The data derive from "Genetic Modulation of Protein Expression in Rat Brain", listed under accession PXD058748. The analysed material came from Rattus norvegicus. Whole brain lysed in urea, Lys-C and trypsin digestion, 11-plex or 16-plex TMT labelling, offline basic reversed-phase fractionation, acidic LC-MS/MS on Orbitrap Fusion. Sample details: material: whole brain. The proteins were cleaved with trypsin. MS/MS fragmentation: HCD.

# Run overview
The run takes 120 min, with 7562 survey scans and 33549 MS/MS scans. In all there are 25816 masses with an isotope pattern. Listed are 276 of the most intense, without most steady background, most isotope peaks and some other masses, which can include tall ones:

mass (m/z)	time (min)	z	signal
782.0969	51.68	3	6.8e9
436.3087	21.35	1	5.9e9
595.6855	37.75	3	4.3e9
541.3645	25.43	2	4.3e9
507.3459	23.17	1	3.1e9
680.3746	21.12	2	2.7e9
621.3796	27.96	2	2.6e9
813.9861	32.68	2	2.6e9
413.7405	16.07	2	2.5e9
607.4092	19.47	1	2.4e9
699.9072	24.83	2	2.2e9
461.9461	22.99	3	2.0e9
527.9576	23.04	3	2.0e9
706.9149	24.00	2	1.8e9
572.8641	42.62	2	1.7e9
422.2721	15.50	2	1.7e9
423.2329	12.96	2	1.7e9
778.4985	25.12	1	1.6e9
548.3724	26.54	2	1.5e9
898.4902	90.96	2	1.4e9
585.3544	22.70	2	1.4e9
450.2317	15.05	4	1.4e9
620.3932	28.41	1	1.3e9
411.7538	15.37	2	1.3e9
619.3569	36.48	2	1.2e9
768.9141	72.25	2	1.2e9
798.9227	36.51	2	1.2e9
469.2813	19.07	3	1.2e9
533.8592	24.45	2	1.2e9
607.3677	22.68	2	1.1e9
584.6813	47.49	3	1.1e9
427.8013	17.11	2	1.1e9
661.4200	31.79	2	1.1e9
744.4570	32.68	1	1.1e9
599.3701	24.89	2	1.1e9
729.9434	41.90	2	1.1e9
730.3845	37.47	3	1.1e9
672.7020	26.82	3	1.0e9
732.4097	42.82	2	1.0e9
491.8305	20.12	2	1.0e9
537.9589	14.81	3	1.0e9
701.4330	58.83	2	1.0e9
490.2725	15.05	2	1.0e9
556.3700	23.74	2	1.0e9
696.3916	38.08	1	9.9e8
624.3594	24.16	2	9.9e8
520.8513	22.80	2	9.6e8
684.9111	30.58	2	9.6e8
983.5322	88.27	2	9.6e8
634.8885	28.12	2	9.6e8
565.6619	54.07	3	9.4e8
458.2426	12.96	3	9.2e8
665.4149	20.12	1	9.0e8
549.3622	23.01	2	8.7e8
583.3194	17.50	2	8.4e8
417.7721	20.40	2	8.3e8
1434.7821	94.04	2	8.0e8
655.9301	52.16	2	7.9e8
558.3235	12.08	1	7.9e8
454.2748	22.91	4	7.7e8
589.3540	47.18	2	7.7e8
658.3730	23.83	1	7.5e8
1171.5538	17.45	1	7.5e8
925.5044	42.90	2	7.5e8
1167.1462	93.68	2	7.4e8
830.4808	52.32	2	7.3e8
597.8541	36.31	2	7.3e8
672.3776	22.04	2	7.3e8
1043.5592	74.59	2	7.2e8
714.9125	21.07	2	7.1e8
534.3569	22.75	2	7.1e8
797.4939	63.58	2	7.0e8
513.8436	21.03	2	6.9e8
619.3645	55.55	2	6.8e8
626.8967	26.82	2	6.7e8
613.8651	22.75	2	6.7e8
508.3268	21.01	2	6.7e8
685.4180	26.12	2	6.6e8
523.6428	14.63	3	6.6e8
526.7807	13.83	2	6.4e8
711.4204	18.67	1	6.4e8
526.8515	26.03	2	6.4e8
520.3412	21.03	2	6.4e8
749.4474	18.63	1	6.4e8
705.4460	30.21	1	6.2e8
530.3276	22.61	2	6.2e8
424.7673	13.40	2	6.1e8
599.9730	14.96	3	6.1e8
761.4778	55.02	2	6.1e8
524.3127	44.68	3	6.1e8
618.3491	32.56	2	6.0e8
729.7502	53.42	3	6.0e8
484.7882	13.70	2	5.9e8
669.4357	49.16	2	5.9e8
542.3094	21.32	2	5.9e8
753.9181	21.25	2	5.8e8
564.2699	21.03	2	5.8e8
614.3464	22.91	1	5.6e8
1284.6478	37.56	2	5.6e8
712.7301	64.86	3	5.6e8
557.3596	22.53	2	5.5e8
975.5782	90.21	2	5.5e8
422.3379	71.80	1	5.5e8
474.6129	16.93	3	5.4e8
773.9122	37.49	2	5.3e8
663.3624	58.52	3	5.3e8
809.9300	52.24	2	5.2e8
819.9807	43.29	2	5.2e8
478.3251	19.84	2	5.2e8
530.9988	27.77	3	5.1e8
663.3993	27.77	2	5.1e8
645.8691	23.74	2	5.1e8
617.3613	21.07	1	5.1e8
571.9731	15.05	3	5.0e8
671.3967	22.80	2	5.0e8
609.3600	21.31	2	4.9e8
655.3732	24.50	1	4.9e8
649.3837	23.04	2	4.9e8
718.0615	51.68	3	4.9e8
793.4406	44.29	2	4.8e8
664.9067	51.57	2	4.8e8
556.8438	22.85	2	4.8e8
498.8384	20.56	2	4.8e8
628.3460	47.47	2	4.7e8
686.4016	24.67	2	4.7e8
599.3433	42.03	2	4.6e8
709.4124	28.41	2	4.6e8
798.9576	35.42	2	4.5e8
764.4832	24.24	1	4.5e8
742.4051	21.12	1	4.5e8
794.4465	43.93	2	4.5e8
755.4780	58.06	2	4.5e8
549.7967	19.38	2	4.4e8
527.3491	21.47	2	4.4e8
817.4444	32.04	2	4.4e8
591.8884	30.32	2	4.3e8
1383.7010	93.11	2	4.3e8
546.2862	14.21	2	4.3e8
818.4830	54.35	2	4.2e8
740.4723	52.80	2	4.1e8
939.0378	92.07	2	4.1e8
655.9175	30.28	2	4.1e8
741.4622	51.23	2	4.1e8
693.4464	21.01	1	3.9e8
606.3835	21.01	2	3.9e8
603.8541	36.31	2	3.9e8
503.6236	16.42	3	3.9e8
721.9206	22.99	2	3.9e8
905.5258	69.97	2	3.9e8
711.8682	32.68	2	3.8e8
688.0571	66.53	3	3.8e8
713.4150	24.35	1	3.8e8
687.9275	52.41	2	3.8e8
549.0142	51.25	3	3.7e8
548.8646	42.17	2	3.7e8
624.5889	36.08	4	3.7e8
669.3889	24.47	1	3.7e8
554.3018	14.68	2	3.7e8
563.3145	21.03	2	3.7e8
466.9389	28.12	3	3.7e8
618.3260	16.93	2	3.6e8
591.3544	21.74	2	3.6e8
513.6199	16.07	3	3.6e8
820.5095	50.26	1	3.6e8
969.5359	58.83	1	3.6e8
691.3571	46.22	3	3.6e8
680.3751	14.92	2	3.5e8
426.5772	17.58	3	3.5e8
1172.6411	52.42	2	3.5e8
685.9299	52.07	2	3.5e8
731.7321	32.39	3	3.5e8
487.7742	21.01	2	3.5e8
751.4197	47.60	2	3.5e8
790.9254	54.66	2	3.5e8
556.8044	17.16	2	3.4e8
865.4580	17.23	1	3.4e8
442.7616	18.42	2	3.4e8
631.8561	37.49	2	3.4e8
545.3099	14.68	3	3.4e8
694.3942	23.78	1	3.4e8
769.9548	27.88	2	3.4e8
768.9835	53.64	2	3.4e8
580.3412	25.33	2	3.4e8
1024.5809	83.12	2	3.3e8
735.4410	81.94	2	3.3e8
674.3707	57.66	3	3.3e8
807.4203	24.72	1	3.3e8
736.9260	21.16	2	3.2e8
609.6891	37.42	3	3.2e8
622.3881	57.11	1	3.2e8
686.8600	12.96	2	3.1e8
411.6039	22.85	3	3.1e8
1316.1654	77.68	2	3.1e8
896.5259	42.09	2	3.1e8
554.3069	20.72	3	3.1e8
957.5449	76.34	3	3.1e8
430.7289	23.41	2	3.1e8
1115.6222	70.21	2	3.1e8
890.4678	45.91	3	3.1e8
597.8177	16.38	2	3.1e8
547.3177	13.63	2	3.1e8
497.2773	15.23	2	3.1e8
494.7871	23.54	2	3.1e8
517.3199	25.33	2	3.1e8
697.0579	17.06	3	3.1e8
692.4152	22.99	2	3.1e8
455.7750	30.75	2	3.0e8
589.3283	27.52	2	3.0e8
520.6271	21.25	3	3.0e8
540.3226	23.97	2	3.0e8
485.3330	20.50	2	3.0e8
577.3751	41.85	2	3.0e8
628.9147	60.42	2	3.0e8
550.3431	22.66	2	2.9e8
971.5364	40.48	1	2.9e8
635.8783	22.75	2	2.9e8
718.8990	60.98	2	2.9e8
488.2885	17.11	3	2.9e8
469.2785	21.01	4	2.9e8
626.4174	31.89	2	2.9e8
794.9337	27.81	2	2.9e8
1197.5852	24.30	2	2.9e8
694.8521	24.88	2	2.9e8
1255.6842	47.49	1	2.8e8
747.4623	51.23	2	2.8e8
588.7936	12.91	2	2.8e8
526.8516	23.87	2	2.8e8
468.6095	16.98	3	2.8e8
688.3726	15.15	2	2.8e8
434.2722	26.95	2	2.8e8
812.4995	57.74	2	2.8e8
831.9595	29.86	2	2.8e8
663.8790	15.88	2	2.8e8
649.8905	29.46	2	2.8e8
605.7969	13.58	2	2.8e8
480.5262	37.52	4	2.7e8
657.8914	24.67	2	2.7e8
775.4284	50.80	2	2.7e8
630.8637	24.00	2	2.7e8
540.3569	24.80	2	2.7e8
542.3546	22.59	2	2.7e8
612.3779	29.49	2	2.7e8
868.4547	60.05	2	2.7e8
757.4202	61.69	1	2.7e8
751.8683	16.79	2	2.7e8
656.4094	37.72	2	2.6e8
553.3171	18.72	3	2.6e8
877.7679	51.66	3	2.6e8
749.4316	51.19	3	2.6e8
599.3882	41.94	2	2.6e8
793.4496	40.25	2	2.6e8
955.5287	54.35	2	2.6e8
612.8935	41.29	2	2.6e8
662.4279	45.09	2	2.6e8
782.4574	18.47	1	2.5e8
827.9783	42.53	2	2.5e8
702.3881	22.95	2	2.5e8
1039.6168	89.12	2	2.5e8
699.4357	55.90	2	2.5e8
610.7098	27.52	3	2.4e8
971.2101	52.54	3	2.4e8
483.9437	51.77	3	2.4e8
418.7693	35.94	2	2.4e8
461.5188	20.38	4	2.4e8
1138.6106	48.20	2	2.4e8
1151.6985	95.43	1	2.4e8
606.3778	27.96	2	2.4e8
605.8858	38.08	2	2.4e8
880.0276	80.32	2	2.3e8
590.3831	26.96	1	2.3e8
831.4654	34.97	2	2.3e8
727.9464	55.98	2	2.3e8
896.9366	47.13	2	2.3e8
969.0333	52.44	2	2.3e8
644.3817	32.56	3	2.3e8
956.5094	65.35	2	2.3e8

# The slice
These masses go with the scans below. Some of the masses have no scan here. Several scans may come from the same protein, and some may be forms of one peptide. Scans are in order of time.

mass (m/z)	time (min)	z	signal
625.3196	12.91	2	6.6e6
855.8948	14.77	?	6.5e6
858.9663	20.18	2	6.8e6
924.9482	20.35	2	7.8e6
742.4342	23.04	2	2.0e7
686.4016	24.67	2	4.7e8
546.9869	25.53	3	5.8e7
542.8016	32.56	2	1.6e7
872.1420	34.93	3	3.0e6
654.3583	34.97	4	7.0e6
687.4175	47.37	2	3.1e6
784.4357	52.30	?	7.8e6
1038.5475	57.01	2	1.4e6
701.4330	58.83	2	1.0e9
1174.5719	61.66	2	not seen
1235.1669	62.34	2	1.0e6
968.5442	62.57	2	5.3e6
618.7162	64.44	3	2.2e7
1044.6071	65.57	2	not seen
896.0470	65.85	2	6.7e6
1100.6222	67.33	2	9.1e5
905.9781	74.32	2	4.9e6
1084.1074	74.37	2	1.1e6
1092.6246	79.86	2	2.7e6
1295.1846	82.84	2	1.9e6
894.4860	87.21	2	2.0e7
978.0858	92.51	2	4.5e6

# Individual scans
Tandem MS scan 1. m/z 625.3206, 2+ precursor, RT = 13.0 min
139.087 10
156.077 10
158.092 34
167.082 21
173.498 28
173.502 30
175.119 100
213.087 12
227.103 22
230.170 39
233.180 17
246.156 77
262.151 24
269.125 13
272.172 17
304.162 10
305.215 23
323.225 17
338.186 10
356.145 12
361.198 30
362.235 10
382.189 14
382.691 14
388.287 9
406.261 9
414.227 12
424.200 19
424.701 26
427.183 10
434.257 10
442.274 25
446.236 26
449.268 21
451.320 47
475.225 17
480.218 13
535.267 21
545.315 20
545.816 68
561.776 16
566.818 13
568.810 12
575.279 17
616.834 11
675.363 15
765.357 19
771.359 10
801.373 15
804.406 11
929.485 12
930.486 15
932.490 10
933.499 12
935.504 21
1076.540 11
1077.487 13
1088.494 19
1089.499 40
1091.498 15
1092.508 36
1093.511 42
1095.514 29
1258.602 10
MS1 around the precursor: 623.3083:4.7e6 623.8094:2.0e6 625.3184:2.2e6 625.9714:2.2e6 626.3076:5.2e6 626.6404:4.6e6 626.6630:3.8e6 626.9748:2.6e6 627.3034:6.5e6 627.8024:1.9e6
Peak assignments: 175.119 y1 +R, 246.156 y2 +A, 446.236 y4 +AE, 575.279 y5 +E, 801.373 y7 +PE, 362.235 b1 +[+304.2071]-G, 449.268 b2 +S, 675.363 b4 +PE, 804.406 b5 +E, 158.092 y1-17, 356.145 int PEE, 427.183 int PEEA, 305.215 tag ion
Match: [+304.2071]-GSPEEAEAR
Chance of being right: 99%
Source protein: Carnosine synthase 1 (Carns1, A0ABK0L9C0)

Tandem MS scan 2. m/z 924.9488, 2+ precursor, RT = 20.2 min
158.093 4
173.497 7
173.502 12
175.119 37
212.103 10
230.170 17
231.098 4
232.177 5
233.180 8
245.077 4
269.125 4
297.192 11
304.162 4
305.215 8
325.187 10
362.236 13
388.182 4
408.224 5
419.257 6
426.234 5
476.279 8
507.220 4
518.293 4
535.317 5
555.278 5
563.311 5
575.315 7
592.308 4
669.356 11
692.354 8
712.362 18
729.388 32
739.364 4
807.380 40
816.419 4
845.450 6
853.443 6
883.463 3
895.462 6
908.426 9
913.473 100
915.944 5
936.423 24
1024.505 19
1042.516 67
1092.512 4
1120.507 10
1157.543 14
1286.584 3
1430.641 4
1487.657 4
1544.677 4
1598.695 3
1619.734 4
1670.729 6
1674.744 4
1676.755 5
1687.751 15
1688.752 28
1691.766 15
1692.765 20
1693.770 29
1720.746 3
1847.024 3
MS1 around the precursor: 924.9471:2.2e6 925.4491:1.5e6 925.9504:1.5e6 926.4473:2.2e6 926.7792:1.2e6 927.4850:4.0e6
Peak assignments: 175.119 y1 +R, 304.162 y2 +E, 518.293 y4 +LT, 575.315 y5 +G, 729.388 y7 +PG, 816.419 y8 +S, 913.473 y9 +P, 1042.516 y10 +E, 1157.543 y11 +D, 1286.584 y12 +E, 1430.641 y14 +GS, 1487.657 y15 +G, 362.236 b1 +[+304.2071]-G, 419.257 b2 +G, 476.279 b3 +G, 563.311 b4 +S, 692.354 b5 +E, 807.380 b6 +D, 936.423 b7 +E, 1120.507 b9 +PS, 158.093 y1-17, 388.182 y3-17, 712.362 y7-17, 895.462 y9-18, 1024.505 y10-18, 535.317 a4, 908.426 a7, 1092.512 a9, 915.944 precursor-18^2+, 212.103 int PGG, 231.098 int TE, 245.077 int ED, 325.187 int PGGL, 426.234 int PGGLT, 555.278 int PGGLTE, 305.215 tag ion
Match: [+304.2071]-GGGSEDEPSPGGLTER
Chance of being right: 99%
Source protein: mRNA cap guanine-N(7) methyltransferase (Rnmt, Q5U2U7)

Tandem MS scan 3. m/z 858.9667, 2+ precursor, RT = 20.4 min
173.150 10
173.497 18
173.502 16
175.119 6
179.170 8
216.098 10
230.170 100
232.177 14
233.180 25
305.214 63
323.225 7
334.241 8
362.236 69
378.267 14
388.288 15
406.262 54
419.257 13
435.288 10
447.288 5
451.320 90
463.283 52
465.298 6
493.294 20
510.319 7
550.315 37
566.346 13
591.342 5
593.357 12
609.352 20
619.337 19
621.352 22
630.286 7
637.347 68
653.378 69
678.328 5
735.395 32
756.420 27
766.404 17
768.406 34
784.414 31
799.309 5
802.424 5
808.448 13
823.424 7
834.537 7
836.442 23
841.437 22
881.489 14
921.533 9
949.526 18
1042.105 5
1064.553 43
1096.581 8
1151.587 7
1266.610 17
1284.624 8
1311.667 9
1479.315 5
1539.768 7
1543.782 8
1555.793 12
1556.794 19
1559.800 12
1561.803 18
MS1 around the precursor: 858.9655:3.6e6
Peak assignments: 451.320 y1 +K[+304.2071], 566.346 y2 +D, 653.378 y3 +S, 768.406 y4 +D, 881.489 y5 +L, 1096.581 y7 +NT, 1311.667 y9 +SQ, 406.262 b1 +[+304.2071]-T, 493.294 b2 +S, 621.352 b3 +Q, 735.395 b4 +N, 836.442 b5 +T, 949.526 b6 +L, 1064.553 b7 +D, 1151.587 b8 +S, 1266.610 b9 +D, 378.267 a1, 465.298 a2, 593.357 a3, 808.448 a5, 921.533 a6, 305.214 tag ion
Match: [+304.2071]-TSQNTLDSDK[+304.2071]
Chance of being right: 99%
Source protein: Triple functional domain protein (Trio, F1M0Z1)

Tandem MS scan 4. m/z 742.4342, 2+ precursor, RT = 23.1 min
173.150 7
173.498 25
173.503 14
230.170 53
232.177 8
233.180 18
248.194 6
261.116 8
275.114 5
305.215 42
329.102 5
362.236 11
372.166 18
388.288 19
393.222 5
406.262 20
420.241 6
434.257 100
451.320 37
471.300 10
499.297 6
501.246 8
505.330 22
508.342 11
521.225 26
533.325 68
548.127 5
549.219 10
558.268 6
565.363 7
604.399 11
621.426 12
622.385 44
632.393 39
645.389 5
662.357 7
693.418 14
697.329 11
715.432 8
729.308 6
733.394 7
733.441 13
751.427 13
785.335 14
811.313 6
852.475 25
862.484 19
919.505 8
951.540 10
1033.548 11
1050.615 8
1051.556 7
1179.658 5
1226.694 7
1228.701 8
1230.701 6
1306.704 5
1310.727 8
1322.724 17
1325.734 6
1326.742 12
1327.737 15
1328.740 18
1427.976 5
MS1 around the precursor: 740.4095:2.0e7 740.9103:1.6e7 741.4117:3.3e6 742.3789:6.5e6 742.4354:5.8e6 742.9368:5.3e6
Peak assignments: 451.320 y1 +K[+304.2071], 565.363 y2 +N, 622.385 y3 +G, 751.427 y4 +E, 852.475 y5 +T, 951.540 y6 +V, 1050.615 y7 +V, 434.257 b1 +[+304.2071]-E, 533.325 b2 +V, 632.393 b3 +V, 733.441 b4 +T, 862.484 b5 +E, 919.505 b6 +G, 1033.548 b7 +N, 715.432 b4-18, 406.262 a1, 505.330 a2, 604.399 a3, 305.215 tag ion
Match: [+304.2071]-EVVTEGNK[+304.2071]
Chance of being right: 99%
Source protein: Dystonin (Dst, A0A8I5ZQD4)

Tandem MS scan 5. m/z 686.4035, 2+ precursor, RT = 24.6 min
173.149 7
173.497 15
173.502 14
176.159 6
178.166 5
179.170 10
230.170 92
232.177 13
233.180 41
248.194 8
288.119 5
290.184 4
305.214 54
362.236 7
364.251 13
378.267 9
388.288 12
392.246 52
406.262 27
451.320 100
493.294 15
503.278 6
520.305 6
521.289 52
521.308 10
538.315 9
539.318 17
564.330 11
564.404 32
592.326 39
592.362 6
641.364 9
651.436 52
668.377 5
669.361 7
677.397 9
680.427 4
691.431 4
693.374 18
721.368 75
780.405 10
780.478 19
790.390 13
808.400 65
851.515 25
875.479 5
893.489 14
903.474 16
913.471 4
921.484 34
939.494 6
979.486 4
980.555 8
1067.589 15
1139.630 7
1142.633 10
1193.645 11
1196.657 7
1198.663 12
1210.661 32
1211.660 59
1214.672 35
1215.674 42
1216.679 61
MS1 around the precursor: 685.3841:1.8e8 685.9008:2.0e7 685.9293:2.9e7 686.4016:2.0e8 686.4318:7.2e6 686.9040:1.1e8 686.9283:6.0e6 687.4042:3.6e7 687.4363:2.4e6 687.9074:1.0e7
Peak assignments: 451.320 y1 +K[+304.2071], 564.404 y2 +L, 651.436 y3 +S, 780.478 y4 +E, 851.515 y5 +A, 980.555 y6 +E, 392.246 b1 +[+304.2071]-S, 521.289 b2 +E, 592.326 b3 +A, 721.368 b4 +E, 808.400 b5 +S, 921.484 b6 +L, 503.278 b2-18, 790.390 b5-18, 903.474 b6-18, 364.251 a1, 493.294 a2, 564.330 a3, 693.374 a4, 780.405 a5, 893.489 a6, 677.397 precursor-18^2+, 288.119 int AES, 305.214 tag ion
Match: [+304.2071]-SEAESLK[+304.2071]
Chance of being right: 99%
Source protein: Guanine nucleotide-binding protein subunit beta-5 (Gnb5, P62882)

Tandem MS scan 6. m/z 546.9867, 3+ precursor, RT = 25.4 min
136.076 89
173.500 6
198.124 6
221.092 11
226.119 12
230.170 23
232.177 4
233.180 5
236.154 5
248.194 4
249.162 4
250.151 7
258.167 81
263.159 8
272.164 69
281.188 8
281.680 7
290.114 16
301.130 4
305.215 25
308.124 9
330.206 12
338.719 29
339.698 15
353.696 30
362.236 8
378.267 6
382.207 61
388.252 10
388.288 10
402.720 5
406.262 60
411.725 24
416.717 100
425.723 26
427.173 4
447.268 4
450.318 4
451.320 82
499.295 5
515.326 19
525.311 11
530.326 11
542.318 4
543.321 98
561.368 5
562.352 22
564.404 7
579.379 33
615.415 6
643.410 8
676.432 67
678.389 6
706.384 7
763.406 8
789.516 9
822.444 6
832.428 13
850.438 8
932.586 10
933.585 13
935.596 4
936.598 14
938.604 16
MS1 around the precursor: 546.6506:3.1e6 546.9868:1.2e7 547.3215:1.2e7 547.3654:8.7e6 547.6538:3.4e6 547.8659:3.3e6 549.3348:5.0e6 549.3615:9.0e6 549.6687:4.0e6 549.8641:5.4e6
Peak assignments: 451.320 y1 +K[+304.2071], 579.379 y2 +Q, 789.516 y4 +PL, 362.236 b1 +[+304.2071]-G, 850.438 b5, 562.352 y2-17, 281.680 y2-17^2+, 832.428 b5-18, 561.368 a3, 822.444 a5, 305.215 tag ion
Match: [+304.2071]-GQVC[+57.0215]TPLQK[+304.2071]
Chance of being right: 55%
Competing matches: [+304.2071]-GQVC[+57.0215]TLPQK[+304.2071] (10%)
Source protein: Toll-like receptor 1 (Tlr1, A6JDF9), if the peptide is right

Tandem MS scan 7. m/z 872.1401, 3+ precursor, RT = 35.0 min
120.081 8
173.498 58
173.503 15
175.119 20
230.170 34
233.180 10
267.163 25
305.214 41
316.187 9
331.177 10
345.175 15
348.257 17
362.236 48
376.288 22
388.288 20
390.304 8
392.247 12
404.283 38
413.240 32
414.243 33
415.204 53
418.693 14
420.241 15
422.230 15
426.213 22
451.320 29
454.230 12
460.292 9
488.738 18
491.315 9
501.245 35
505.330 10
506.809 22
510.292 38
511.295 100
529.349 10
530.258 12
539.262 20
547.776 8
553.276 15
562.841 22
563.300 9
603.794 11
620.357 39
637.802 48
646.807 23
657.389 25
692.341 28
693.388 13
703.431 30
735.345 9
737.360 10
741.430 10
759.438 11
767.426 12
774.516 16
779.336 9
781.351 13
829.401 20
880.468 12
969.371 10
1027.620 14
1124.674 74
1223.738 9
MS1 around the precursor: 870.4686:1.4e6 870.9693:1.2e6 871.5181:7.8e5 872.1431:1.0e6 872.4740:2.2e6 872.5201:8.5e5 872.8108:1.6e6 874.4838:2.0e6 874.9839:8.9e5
Peak assignments: 175.119 y1 +R, 1027.620 y6, 1124.674 y7 +P, 562.841 y7^2+, 1223.738 y8 +V, 563.300 b2 +[+304.2071]-EE, 692.341 b3 +E, 829.401 b4 +H, 415.204 b4^2+, 488.738 b5^2+ +F, 539.262 b6^2+ +T, 646.807 b8^2+ +QS, 530.258 b6-18^2+, 637.802 b8-18^2+, 737.360 b10-17^2+, 120.081 immonium F, 305.214 tag ion
Match: [+304.2071]-EEEHFTQSVVPPPK[+304.2071]PER
Chance of being right: 99%
Source protein: Rho GTPase activating protein 32 (Arhgap32, A0ABK0LN08)

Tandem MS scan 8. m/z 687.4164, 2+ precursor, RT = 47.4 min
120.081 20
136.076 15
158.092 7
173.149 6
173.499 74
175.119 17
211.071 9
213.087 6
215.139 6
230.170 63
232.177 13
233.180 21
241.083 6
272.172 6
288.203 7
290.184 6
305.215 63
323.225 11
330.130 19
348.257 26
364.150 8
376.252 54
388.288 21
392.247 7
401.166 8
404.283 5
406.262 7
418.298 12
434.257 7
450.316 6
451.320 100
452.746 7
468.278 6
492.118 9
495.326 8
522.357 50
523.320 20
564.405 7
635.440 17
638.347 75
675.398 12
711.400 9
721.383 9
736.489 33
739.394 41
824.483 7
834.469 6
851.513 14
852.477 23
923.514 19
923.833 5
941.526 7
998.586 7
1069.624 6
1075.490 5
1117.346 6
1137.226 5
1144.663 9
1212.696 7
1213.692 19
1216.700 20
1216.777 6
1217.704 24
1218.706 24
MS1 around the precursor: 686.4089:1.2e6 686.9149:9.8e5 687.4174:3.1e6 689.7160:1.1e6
Peak assignments: 451.320 y1 +K[+304.2071], 522.357 y2 +A, 635.440 y3 +L, 736.489 y4 +T, 851.513 y5 +D, 998.586 y6 +F, 376.252 b1 +[+304.2071]-A, 523.320 b2 +F, 638.347 b3 +D, 739.394 b4 +T, 852.477 b5 +L, 923.514 b6 +A, 721.383 b4-18, 834.469 b5-18, 348.257 a1, 495.326 a2, 711.400 a4, 824.483 a5, 215.139 int TL, 364.150 int FDT, 120.081 immonium F, 305.215 tag ion
Match: [+304.2071]-AFDTLAK[+304.2071]
Chance of being right: 99%
Source protein: Nuclear receptor subfamily 2 group C member 2 (Nr2c2, P55094)

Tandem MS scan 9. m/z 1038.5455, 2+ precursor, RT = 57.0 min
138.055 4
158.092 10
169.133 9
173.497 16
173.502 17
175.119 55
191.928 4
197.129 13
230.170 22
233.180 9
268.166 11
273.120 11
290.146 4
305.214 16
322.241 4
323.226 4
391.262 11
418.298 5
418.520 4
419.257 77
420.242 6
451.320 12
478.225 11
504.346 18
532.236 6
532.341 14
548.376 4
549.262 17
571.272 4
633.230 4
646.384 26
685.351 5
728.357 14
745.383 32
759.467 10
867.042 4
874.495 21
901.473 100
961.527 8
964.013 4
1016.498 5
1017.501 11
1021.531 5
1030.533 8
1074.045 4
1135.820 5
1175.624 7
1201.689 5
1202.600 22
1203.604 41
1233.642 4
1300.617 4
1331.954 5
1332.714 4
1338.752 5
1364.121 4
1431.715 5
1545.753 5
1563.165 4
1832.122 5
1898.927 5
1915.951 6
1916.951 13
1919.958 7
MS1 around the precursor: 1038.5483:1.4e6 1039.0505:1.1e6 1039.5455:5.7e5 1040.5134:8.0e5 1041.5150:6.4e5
Peak assignments: 175.119 y1 +R, 290.146 y2 +D, 478.225 y4 +ST, 549.262 y5 +A, 745.383 y7 +PV, 901.473 y9 +GV, 1016.498 y10 +D, 1202.600 y12 +SV, 419.257 b1 +[+304.2071]-N, 532.341 b2 +I, 646.384 b3 +N, 759.467 b4 +L, 874.495 b5 +D, 961.527 b6 +S, 1175.624 b8 +VD, 158.092 y1-17, 273.120 y2-17, 532.236 y5-17, 728.357 y7-17, 391.262 a1, 504.346 a2, 169.133 int VP-28, 197.129 int VP, 268.166 int PVA, 571.272 int PVASTD, 305.214 tag ion
Match: [+304.2071]-NINLDSVDGVPVASTDR
Chance of being right: 99%
Source protein: Ciliary neurotrophic factor (Cntf, P20294)

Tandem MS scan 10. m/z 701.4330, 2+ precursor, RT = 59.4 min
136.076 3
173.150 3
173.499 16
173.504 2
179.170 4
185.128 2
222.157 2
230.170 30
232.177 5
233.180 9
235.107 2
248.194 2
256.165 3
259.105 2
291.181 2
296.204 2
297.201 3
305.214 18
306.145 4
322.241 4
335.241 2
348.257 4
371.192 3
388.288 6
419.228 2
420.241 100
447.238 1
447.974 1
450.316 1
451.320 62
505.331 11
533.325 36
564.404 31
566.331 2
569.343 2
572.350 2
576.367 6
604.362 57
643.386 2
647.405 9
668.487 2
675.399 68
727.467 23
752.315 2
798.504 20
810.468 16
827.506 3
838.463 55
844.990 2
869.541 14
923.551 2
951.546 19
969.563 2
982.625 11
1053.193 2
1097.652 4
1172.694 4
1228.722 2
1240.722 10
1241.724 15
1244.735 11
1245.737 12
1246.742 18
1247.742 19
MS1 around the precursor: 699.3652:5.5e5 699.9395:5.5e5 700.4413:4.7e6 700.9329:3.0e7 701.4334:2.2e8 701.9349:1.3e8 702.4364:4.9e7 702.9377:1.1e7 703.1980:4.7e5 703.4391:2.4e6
Peak assignments: 451.320 y1 +K[+304.2071], 564.404 y2 +I, 727.467 y3 +Y, 798.504 y4 +A, 869.541 y5 +A, 982.625 y6 +I, 420.241 b1 +[+304.2071]-D, 533.325 b2 +I, 604.362 b3 +A, 675.399 b4 +A, 838.463 b5 +Y, 951.546 b6 +I, 505.331 a2, 576.367 a3, 647.405 a4, 810.468 a5, 923.551 a6, 185.128 int IA, 235.107 int AY, 256.165 int IAA, 306.145 int AAY, 419.228 int IAAY, 136.076 immonium Y, 305.214 tag ion
Match: [+304.2071]-DIAAYIK[+304.2071]
Chance of being right: 99%
Source protein: Dynein light chain 2, cytoplasmic (Dynll2, Q78P75)

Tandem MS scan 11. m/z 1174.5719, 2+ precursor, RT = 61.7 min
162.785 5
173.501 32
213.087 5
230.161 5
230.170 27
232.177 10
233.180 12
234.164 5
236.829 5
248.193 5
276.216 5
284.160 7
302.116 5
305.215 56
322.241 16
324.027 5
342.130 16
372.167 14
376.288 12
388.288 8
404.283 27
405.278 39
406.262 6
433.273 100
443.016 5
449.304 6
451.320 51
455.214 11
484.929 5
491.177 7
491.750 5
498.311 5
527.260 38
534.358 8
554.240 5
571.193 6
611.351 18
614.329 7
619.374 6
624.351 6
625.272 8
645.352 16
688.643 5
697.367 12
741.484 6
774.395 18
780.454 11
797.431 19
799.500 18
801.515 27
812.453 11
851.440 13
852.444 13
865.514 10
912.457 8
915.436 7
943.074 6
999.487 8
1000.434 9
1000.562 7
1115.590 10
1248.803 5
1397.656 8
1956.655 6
Peak assignments: 451.320 y1 +K[+304.2071], 611.351 y2 +C[+57.0215], 797.431 y3 +W, 912.457 y4 +D, 999.487 y5 +S, 433.273 b1 +[+304.2071]-Q, 645.352 b3 +PD, 774.395 b4 +E, 1000.562 b6 +LL, 1115.590 b7 +D, 405.278 a1, 342.130 int PDE, 455.214 int PDEL, 305.215 tag ion
Match: [+304.2071]-QPDELLDSM[+15.9949]SDWC[+57.0215]K[+304.2071]
Chance of being right: 99%
Source protein: Oligoribonuclease, mitochondrial (Rexo2, Q5U1X1)

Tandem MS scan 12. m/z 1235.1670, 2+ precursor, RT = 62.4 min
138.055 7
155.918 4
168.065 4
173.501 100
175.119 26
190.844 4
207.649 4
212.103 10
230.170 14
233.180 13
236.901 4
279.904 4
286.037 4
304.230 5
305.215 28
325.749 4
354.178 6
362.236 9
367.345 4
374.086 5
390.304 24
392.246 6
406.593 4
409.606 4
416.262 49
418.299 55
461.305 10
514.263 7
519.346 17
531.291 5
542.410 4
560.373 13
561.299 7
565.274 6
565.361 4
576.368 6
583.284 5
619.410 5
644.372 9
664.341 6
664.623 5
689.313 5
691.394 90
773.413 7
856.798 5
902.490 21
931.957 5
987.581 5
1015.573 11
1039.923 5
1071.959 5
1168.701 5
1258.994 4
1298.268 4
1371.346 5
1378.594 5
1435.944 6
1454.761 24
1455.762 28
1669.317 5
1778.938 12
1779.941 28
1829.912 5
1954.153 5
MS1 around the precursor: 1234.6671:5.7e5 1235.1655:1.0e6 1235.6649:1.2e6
Peak assignments: 175.119 y1 +R, 416.262 y3 +LQ, 531.291 y4 +D, 644.372 y5 +I, 773.413 y6 +E, 1454.761 y13, 1778.938 y16 +PNI, 418.299 b1 +[+304.2071]-I, 519.346 b2 +T, 576.368 b3 +G, 691.394 b4 +D, 902.490 b6 +PN, 1015.573 b7 +I, 514.263 y4-17, 390.304 a1, 987.581 a7, 212.103 int PN, 354.178 int PAGQ, 583.284 int PAGQQT, 305.215 tag ion, 1455.762 y13 iso1
Match: [+304.2071]-ITGDPNIPAGQQTVEIDLQR
Chance of being right: 99%
Source protein: F-box only protein 31 (Fbxo31, B2RYN2)

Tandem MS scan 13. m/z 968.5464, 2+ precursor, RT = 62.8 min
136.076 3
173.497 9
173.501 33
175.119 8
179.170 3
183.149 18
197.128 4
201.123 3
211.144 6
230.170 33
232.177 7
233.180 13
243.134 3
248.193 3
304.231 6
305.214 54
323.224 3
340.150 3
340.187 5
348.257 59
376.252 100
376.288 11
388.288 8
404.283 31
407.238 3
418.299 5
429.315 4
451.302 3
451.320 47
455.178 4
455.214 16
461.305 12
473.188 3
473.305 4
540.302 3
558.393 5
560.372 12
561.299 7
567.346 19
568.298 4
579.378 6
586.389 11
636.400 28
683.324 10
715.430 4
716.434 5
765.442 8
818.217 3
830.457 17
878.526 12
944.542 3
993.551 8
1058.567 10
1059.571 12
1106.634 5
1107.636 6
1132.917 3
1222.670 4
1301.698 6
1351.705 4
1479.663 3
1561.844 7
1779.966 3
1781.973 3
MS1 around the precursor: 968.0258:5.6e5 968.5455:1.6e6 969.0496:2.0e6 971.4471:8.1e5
Peak assignments: 451.320 y1 +K[+304.2071], 579.378 y2 +Q, 636.400 y3 +G, 765.442 y4 +E, 878.526 y5 +L, 993.551 y6 +D, 1106.634 y7 +L, 376.252 b1 +[+304.2071]-A, 473.305 b2 +P, 586.389 b3 +I, 715.430 b4 +E, 830.457 b5 +D, 1058.567 b7 +LD, 348.257 a1, 558.393 a3, 183.149 int PI-28, 211.144 int PI, 243.134 int IE, 340.187 int PIE, 455.214 int PIED, 473.188 int EDLD, 568.298 int PIEDL, 683.324 int PIEDLD, 305.214 tag ion, 1059.571 b7 iso1, 1107.636 y7 iso1
Match: [+304.2071]-APIEDLDLEGQK[+304.2071]
Chance of being right: 99%
Source protein: Triple functional domain protein (Trio, F1M0Z1)

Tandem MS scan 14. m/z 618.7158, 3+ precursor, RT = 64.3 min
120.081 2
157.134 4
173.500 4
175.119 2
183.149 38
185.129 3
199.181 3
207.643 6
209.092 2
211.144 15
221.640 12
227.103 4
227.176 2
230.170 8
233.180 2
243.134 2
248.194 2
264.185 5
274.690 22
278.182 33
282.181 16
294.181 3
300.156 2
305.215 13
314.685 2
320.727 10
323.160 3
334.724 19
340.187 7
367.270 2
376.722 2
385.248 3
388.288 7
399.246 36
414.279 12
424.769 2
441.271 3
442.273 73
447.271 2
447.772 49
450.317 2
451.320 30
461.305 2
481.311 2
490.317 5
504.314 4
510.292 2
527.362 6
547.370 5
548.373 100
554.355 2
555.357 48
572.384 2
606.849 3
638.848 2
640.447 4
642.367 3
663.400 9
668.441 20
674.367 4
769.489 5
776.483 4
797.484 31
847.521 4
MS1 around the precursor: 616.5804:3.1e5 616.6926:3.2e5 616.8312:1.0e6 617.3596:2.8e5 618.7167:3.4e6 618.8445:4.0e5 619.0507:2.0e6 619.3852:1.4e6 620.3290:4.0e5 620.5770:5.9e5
Peak assignments: 451.320 y1 +K[+304.2071], 548.373 y2 +P, 274.690 y2^2+, 663.400 y3 +D, 776.483 y4 +L, 847.521 y5 +A, 442.273 b1 +[+304.2071]-H, 221.640 b1^2+, 555.357 b2 +L, 278.182 b2^2+, 668.441 b3 +L, 334.724 b3^2+, 797.484 b4 +E, 399.246 b4^2+, 447.772 b5^2+ +P, 504.314 b6^2+ +I, 414.279 a1, 527.362 a2, 640.447 a3, 769.489 a4, 157.134 int IA-28, 183.149 int PI-28, 185.129 int IA, 199.181 int LL-28, 209.092 int EP-18, 211.144 int PI, 227.103 int EP, 227.176 int LL, 243.134 int LE, 282.181 int PIA, 300.156 int ALD, 340.187 int LEP, 510.292 int PIALD, 305.215 tag ion
Match: [+304.2071]-HLLEPIALDPK[+304.2071]
Chance of being right: 99%
Source protein: Dystonin (Dst, A0A8I5ZQD4)

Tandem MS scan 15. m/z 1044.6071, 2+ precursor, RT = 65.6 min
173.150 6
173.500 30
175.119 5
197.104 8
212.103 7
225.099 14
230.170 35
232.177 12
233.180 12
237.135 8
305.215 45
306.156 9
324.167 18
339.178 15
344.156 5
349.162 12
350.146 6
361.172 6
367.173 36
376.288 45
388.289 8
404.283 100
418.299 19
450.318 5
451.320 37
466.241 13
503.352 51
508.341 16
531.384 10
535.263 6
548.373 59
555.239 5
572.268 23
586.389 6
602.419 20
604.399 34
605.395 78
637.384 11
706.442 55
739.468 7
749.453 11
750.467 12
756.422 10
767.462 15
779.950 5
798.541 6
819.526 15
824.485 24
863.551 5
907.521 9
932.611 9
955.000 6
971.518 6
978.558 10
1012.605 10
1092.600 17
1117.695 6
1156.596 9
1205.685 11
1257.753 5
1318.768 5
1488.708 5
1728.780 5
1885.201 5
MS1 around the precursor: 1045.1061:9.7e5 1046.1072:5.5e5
Peak assignments: 451.320 y1 +K[+304.2071], 548.373 y2 +P, 605.395 y3 +G, 706.442 y4 +T, 819.526 y5 +L, 932.611 y6 +L, 1117.695 y8 +AN, 404.283 b1 +[+304.2071]-V, 503.352 b2 +V, 604.399 b3 +T, 767.462 b4 +Y, 824.485 b5 +G, 971.518 b6 +M[+15.9949], 1156.596 b8 +AN, 1257.753 y10-64, 586.389 b3-18, 749.453 b4-18, 907.521 b6-64, 978.558 b7-64, 1092.600 b8-64, 1205.685 b9-64, 1318.768 b10-64, 376.288 a1, 739.468 a4, 1012.605 precursor-64^2+, 305.215 tag ion
Match: [+304.2071]-VVTYGM[+15.9949]ANLLTGPK[+304.2071]
Chance of being right: 99%
Source protein: Synaptic vesicle membrane protein VAT-1 homolog (Vat1, Q3MIE4)

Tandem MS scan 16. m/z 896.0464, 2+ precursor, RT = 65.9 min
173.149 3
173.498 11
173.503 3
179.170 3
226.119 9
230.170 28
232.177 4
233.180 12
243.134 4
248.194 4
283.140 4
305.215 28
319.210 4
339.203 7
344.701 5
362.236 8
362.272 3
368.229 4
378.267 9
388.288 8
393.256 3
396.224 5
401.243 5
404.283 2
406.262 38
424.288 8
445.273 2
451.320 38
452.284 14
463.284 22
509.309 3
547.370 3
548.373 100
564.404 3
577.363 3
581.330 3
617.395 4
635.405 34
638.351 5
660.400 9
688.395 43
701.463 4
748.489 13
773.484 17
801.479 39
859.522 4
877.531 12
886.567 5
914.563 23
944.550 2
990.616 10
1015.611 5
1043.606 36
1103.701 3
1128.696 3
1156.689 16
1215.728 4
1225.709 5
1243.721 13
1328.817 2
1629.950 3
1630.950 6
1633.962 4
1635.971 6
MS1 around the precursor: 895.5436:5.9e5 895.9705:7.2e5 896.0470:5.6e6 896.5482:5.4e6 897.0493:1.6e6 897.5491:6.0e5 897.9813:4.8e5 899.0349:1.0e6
Peak assignments: 451.320 y1 +K[+304.2071], 548.373 y2 +P, 635.405 y3 +S, 748.489 y4 +L, 877.531 y5 +E, 990.616 y6 +L, 1103.701 y7 +L, 1328.817 y9 +PQ, 406.262 b1 +[+304.2071]-T, 463.284 b2 +G, 688.395 b4 +PQ, 801.479 b5 +L, 914.563 b6 +L, 1043.606 b7 +E, 1156.689 b8 +L, 1243.721 b9 +S, 617.395 y3-18, 859.522 y5-18, 445.273 b2-18, 1225.709 b9-18, 378.267 a1, 660.400 a4, 773.484 a5, 886.567 a6, 1015.611 a7, 1128.696 a8, 1215.728 a9, 226.119 int PQ, 243.134 int LE, 283.140 int GPQ, 339.203 int PQL, 396.224 int GPQL, 452.284 int PQLL, 581.330 int PQLLE, 305.215 tag ion
Match: [+304.2071]-TGPQLLELSPK[+304.2071]
Chance of being right: 99%
Source protein: Dystonin (Dst, A0A8I5ZQD4)

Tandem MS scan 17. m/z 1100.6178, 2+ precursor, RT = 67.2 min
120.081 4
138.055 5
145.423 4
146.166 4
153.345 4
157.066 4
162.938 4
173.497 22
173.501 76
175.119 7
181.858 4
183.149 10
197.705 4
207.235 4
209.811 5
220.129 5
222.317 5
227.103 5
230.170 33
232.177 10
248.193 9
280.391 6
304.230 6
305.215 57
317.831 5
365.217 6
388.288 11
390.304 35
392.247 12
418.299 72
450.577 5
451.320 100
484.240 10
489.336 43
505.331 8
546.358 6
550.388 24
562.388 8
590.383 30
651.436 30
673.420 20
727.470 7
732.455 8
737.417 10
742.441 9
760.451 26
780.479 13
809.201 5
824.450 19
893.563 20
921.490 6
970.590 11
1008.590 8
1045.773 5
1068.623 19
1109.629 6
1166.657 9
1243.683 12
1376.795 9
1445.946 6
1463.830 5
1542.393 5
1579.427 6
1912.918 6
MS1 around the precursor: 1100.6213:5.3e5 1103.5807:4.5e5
Peak assignments: 451.320 y1 +K[+304.2071], 550.388 y2 +V, 651.436 y3 +T, 780.479 y4 +E, 893.563 y5 +L, 1008.590 y6 +D, 1109.629 y7 +T, 1166.657 y8 +G, 1376.795 y10 +PI, 1463.830 y11 +S, 418.299 b1 +[+304.2071]-L, 489.336 b2 +A, 590.383 b3 +T, 737.417 b4 +M[+15.9949], 824.450 b5 +S, 673.420 b4-64, 760.451 b5-64, 970.590 b7-64, 1243.683 b10-64, 390.304 a1, 562.388 a3, 1068.623 precursor-64^2+, 484.240 int PIGTD, 305.215 tag ion
Match: [+304.2071]-LATM[+15.9949]SPIGTDLETVK[+304.2071]
Chance of being right: 99%
Source protein: Dystonin (Dst, A0A8I5ZQD4)

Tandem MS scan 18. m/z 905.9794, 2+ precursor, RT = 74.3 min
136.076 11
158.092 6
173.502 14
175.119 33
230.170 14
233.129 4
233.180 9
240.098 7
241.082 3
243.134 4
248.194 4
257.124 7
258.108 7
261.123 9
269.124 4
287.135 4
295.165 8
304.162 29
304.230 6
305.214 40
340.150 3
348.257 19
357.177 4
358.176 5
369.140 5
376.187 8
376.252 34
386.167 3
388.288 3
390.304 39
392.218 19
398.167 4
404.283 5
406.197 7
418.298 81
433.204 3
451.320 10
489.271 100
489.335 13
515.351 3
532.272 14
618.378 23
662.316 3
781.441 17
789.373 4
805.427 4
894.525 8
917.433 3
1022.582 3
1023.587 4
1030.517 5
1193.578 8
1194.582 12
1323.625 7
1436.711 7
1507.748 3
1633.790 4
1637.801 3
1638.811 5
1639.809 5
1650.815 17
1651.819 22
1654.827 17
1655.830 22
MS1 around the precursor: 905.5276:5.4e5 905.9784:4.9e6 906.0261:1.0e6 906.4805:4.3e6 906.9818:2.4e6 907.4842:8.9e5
Peak assignments: 175.119 y1 +R, 304.162 y2 +E, 433.204 y3 +E, 532.272 y4 +V, 789.373 y6 +QE, 917.433 y7 +Q, 1030.517 y8 +L, 1193.578 y9 +Y, 376.252 b1 +[+304.2071]-A, 489.335 b2 +L, 618.378 b3 +E, 781.441 b4 +Y, 894.525 b5 +L, 1022.582 b6 +Q, 158.092 y1-17, 287.135 y2-17, 348.257 a1, 357.177 int QEV, 386.167 int QQE, 406.197 int LEY, 136.076 immonium Y, 305.214 tag ion, 1023.587 b6 iso1
Match: [+304.2071]-ALEYLQQEVEER
Chance of being right: 99%
Source protein: Spliceosome associated factor 3, U4/U6 recycling protein (Sart3, D3ZAS8)

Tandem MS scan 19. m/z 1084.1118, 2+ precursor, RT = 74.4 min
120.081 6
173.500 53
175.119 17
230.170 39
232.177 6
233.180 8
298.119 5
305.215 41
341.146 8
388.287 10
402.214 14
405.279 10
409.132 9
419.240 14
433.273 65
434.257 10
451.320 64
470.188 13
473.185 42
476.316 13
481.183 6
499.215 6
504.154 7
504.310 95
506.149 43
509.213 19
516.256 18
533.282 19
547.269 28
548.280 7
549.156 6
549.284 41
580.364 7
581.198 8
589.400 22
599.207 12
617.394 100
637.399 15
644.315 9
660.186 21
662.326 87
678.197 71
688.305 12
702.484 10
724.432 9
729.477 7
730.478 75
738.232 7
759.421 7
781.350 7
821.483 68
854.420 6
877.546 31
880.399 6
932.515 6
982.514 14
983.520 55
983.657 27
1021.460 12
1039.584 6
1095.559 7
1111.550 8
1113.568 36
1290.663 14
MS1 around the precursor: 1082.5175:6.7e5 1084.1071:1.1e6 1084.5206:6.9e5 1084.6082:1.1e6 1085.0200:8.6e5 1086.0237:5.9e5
Peak assignments: 451.320 y1 +K[+304.2071], 637.399 y2 +W, 724.432 y3 +S, 821.483 y4 +P, 1290.663 y8, 433.273 b1 +[+304.2071]-Q, 504.310 b2 +A, 617.394 b3 +I, 730.478 b4 +L, 877.546 b5 +F, 932.515 y5-18, 405.279 a1, 476.316 a2, 589.400 a3, 702.484 a4, 341.146 int PNE, 470.188 int PNEE, 120.081 immonium F, 305.215 tag ion
Match: [+304.2071]-QAILFPNEEPSWK[+304.2071]
Chance of being right: 90%
Source protein: Transient receptor potential cation channel subfamily M member 3 (Trpm3, A0A8I6ALW5)

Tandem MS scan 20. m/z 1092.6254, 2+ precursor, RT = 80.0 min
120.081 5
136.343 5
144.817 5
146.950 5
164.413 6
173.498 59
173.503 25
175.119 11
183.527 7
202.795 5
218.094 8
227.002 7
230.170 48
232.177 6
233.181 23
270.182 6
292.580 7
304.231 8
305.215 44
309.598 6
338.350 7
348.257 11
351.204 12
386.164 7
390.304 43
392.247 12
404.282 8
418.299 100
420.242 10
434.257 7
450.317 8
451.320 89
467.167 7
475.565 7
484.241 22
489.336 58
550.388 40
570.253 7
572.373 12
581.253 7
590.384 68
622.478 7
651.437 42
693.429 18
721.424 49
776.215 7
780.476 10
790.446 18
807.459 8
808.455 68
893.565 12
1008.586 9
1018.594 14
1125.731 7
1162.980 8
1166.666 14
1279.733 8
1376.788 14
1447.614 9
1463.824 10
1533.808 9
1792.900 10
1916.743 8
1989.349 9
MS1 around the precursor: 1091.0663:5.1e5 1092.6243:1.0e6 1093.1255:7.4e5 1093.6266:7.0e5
Against scan 17, the neutral mass is about 15.98 Da lighter. Recurring here: that scan's y2, y3, y4, y5, y6, y8, y10 and y11. Moved by the same mass: scan 17's b4 to 721.424, b5 to 808.455.
Peak assignments: 451.320 y1 +K[+304.2071], 550.388 y2 +V, 651.437 y3 +T, 780.476 y4 +E, 893.565 y5 +L, 1008.586 y6 +D, 1166.666 y8 +GT, 1279.733 y9 +I, 1376.788 y10 +P, 1463.824 y11 +S, 418.299 b1 +[+304.2071]-L, 489.336 b2 +A, 590.384 b3 +T, 721.424 b4 +M, 808.455 b5 +S, 1018.594 b7 +PI, 1533.808 b12, 572.373 b3-18, 790.446 b5-18, 390.304 a1, 693.429 a4, 484.241 int PIGTD, 305.215 tag ion
Match: [+304.2071]-LATMSPIGTDLETVK[+304.2071]
Chance of being right: 99%
Source protein: Dystonin (Dst, A0A8I5ZQD4)

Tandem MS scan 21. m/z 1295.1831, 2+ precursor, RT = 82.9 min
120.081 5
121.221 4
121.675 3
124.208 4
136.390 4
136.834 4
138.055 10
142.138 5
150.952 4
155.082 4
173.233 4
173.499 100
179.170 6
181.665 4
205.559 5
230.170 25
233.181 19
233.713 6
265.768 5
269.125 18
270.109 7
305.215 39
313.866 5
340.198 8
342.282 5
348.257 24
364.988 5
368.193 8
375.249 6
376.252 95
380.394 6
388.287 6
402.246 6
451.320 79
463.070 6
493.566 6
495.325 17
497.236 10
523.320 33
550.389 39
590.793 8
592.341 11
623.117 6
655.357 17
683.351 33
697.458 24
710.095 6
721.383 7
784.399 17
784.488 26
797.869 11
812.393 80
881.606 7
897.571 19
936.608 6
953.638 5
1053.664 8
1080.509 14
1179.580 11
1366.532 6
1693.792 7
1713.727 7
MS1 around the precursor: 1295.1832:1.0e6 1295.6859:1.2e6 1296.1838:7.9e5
Peak assignments: 451.320 y1 +K[+304.2071], 550.389 y2 +V, 697.458 y3 +F, 784.488 y4 +S, 897.571 y5 +L, 1053.664 y7 +GV, 376.252 b1 +[+304.2071]-A, 523.320 b2 +F, 683.351 b3 +C[+57.0215], 812.393 b4 +E, 1080.509 b7 +PGN, 1179.580 b8 +V, 348.257 a1, 495.325 a2, 655.357 a3, 784.399 a4, 155.082 int PG, 269.125 int PGN, 368.193 int PGNV, 497.236 int PGNVE, 120.081 immonium F, 305.215 tag ion
Match: [+304.2071]-AFC[+57.0215]EPGNVENNGVLSFVK[+304.2071]
Chance of being right: 99%
Source protein: Tyrosine--tRNA ligase, cytoplasmic (Yars1, Q4KM49)

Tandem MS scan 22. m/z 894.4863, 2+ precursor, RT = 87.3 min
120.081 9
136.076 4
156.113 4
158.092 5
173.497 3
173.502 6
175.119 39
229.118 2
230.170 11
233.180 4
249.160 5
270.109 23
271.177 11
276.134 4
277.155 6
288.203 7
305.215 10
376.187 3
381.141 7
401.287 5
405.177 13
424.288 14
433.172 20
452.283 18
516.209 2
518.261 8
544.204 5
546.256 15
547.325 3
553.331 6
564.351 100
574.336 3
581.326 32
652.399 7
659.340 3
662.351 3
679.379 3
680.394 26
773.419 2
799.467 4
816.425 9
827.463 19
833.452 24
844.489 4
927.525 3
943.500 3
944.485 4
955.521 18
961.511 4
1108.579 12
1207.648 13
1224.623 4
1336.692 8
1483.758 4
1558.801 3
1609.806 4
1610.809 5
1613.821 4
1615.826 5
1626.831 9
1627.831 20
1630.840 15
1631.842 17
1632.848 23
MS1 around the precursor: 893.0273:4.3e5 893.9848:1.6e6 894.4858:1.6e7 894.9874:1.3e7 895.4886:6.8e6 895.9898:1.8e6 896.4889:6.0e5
Peak assignments: 175.119 y1 +R, 288.203 y2 +I, 401.287 y3 +I, 564.351 y4 +Y, 679.379 y5 +D, 833.452 y7 +PG, 961.511 y8 +Q, 1108.579 y9 +F, 1207.648 y10 +V, 1336.692 y11 +E, 452.283 b1 +[+304.2071]-F, 581.326 b2 +E, 680.394 b3 +V, 827.463 b4 +F, 955.521 b5 +Q, 1224.623 b8 +PGD, 158.092 y1-17, 271.177 y2-17, 547.325 y4-17, 662.351 y5-17, 816.425 y7-17, 943.500 y8-18, 944.485 y8-17, 424.288 a1, 553.331 a2, 652.399 a3, 799.467 a4, 927.525 a5, 229.118 int EV, 249.160 int YI-28, 270.109 int PGD, 276.134 int FQ, 277.155 int YI, 376.187 int EVF, 433.172 int PGDY, 546.256 int PGDYI, 659.340 int PGDYII, 120.081 immonium F, 136.076 immonium Y, 305.215 tag ion
Match: [+304.2071]-FEVFQPGDYIIR
Chance of being right: 99%
Source protein: Potassium/sodium hyperpolarization-activated cyclic nucleotide-gated channel 1 (Hcn1, Q9JKB0) (or a close relative)

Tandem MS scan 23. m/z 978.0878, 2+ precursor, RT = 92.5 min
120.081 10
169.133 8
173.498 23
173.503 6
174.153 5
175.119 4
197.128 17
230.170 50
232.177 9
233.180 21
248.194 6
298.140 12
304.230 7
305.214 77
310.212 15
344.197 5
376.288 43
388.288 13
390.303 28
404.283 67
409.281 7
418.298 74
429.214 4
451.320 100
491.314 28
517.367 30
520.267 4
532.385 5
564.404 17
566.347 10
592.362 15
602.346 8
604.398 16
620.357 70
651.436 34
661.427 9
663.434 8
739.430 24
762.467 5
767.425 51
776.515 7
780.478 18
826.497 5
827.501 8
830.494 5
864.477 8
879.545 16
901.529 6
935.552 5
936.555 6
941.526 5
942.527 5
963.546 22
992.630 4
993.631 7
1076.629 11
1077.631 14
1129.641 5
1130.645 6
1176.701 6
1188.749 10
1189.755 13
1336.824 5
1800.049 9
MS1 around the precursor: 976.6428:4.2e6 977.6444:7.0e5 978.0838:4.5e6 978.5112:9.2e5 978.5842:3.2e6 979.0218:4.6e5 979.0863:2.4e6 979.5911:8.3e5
Peak assignments: 451.320 y1 +K[+304.2071], 564.404 y2 +L, 651.436 y3 +S, 780.478 y4 +E, 879.545 y5 +V, 992.630 y6 +I, 1188.749 y8 +PV, 404.283 b1 +[+304.2071]-V, 491.314 b2 +S, 620.357 b3 +E, 767.425 b4 +F, 864.477 b5 +P, 963.546 b6 +V, 1076.629 b7 +I, 762.467 y4-18, 602.346 b3-18, 376.288 a1, 592.362 a3, 739.430 a4, 935.552 a6, 169.133 int PV-28, 197.128 int PV, 310.212 int PVI, 344.197 int FPV, 409.281 int PVIV, 120.081 immonium F, 305.214 tag ion, 1077.631 b7 iso1, 1189.755 y8 iso1
Match: [+304.2071]-VSEFPVIVESLK[+304.2071]
Chance of being right: 99%
Source protein: Chaperone Ric-8B (Ric8b, Q80ZG0)

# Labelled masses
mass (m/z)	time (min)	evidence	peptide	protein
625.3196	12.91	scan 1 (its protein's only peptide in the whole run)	[+304.2071]-GSPEEAEAR	Carns1 (rests on one peptide)
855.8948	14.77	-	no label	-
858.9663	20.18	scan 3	[+304.2071]-TSQNTLDSDK[+304.2071]	Trio
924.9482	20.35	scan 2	[+304.2071]-GGGSEDEPSPGGLTER	Rnmt
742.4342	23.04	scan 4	[+304.2071]-EVVTEGNK[+304.2071]	Dst
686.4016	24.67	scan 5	[+304.2071]-SEAESLK[+304.2071]	Gnb5
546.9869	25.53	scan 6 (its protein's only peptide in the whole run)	[+304.2071]-GQVC[+57.0215]TPLQK[+304.2071] (uncertain)	Tlr1, if the peptide is right (rests on one peptide)
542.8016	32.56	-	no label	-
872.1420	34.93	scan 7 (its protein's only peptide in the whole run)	[+304.2071]-EEEHFTQSVVPPPK[+304.2071]PER	Arhgap32 (rests on one peptide)
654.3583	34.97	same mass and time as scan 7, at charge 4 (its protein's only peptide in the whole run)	[+304.2071]-EEEHFTQSVVPPPK[+304.2071]PER	Arhgap32 (rests on one peptide)
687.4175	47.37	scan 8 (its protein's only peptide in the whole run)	[+304.2071]-AFDTLAK[+304.2071]	Nr2c2 (rests on one peptide)
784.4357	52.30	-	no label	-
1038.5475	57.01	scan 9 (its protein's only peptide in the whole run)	[+304.2071]-NINLDSVDGVPVASTDR	Cntf (rests on one peptide)
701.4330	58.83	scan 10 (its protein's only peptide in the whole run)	[+304.2071]-DIAAYIK[+304.2071]	Dynll2 (rests on one peptide)
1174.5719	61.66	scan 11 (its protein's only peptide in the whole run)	[+304.2071]-QPDELLDSM[+15.9949]SDWC[+57.0215]K[+304.2071]	Rexo2 (rests on one peptide)
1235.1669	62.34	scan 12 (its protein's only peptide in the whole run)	[+304.2071]-ITGDPNIPAGQQTVEIDLQR	Fbxo31 (rests on one peptide)
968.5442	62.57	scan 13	[+304.2071]-APIEDLDLEGQK[+304.2071]	Trio
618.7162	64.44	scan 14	[+304.2071]-HLLEPIALDPK[+304.2071]	Dst
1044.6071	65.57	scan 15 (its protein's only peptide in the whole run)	[+304.2071]-VVTYGM[+15.9949]ANLLTGPK[+304.2071]	Vat1 (rests on one peptide)
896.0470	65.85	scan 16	[+304.2071]-TGPQLLELSPK[+304.2071]	Dst
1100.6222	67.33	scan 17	[+304.2071]-LATM[+15.9949]SPIGTDLETVK[+304.2071]	Dst
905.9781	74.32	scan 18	[+304.2071]-ALEYLQQEVEER	Sart3
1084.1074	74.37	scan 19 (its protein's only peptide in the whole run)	[+304.2071]-QAILFPNEEPSWK[+304.2071]	Trpm3 (rests on one peptide)
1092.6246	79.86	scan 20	[+304.2071]-LATMSPIGTDLETVK[+304.2071]	Dst
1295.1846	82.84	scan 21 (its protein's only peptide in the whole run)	[+304.2071]-AFC[+57.0215]EPGNVENNGVLSFVK[+304.2071]	Yars1 (rests on one peptide)
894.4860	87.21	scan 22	[+304.2071]-FEVFQPGDYIIR	Hcn1 (or a close relative)
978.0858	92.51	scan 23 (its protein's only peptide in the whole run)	[+304.2071]-VSEFPVIVESLK[+304.2071]	Ric8b (rests on one peptide)

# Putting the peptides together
- Scans 3 and 13: 2 peptides of Triple functional domain protein (Trio, F1M0Z1). These scans cover residues 270-281 and 1644-1653 of its 3100 residues.
- Scans 4, 14, 16, 17 and 20: 4 peptides of Dystonin (Dst, A0A8I5ZQD4). These scans cover residues 4163-4173, 5123-5130, 6093-6103 and 6383-6397 of its 7701 residues.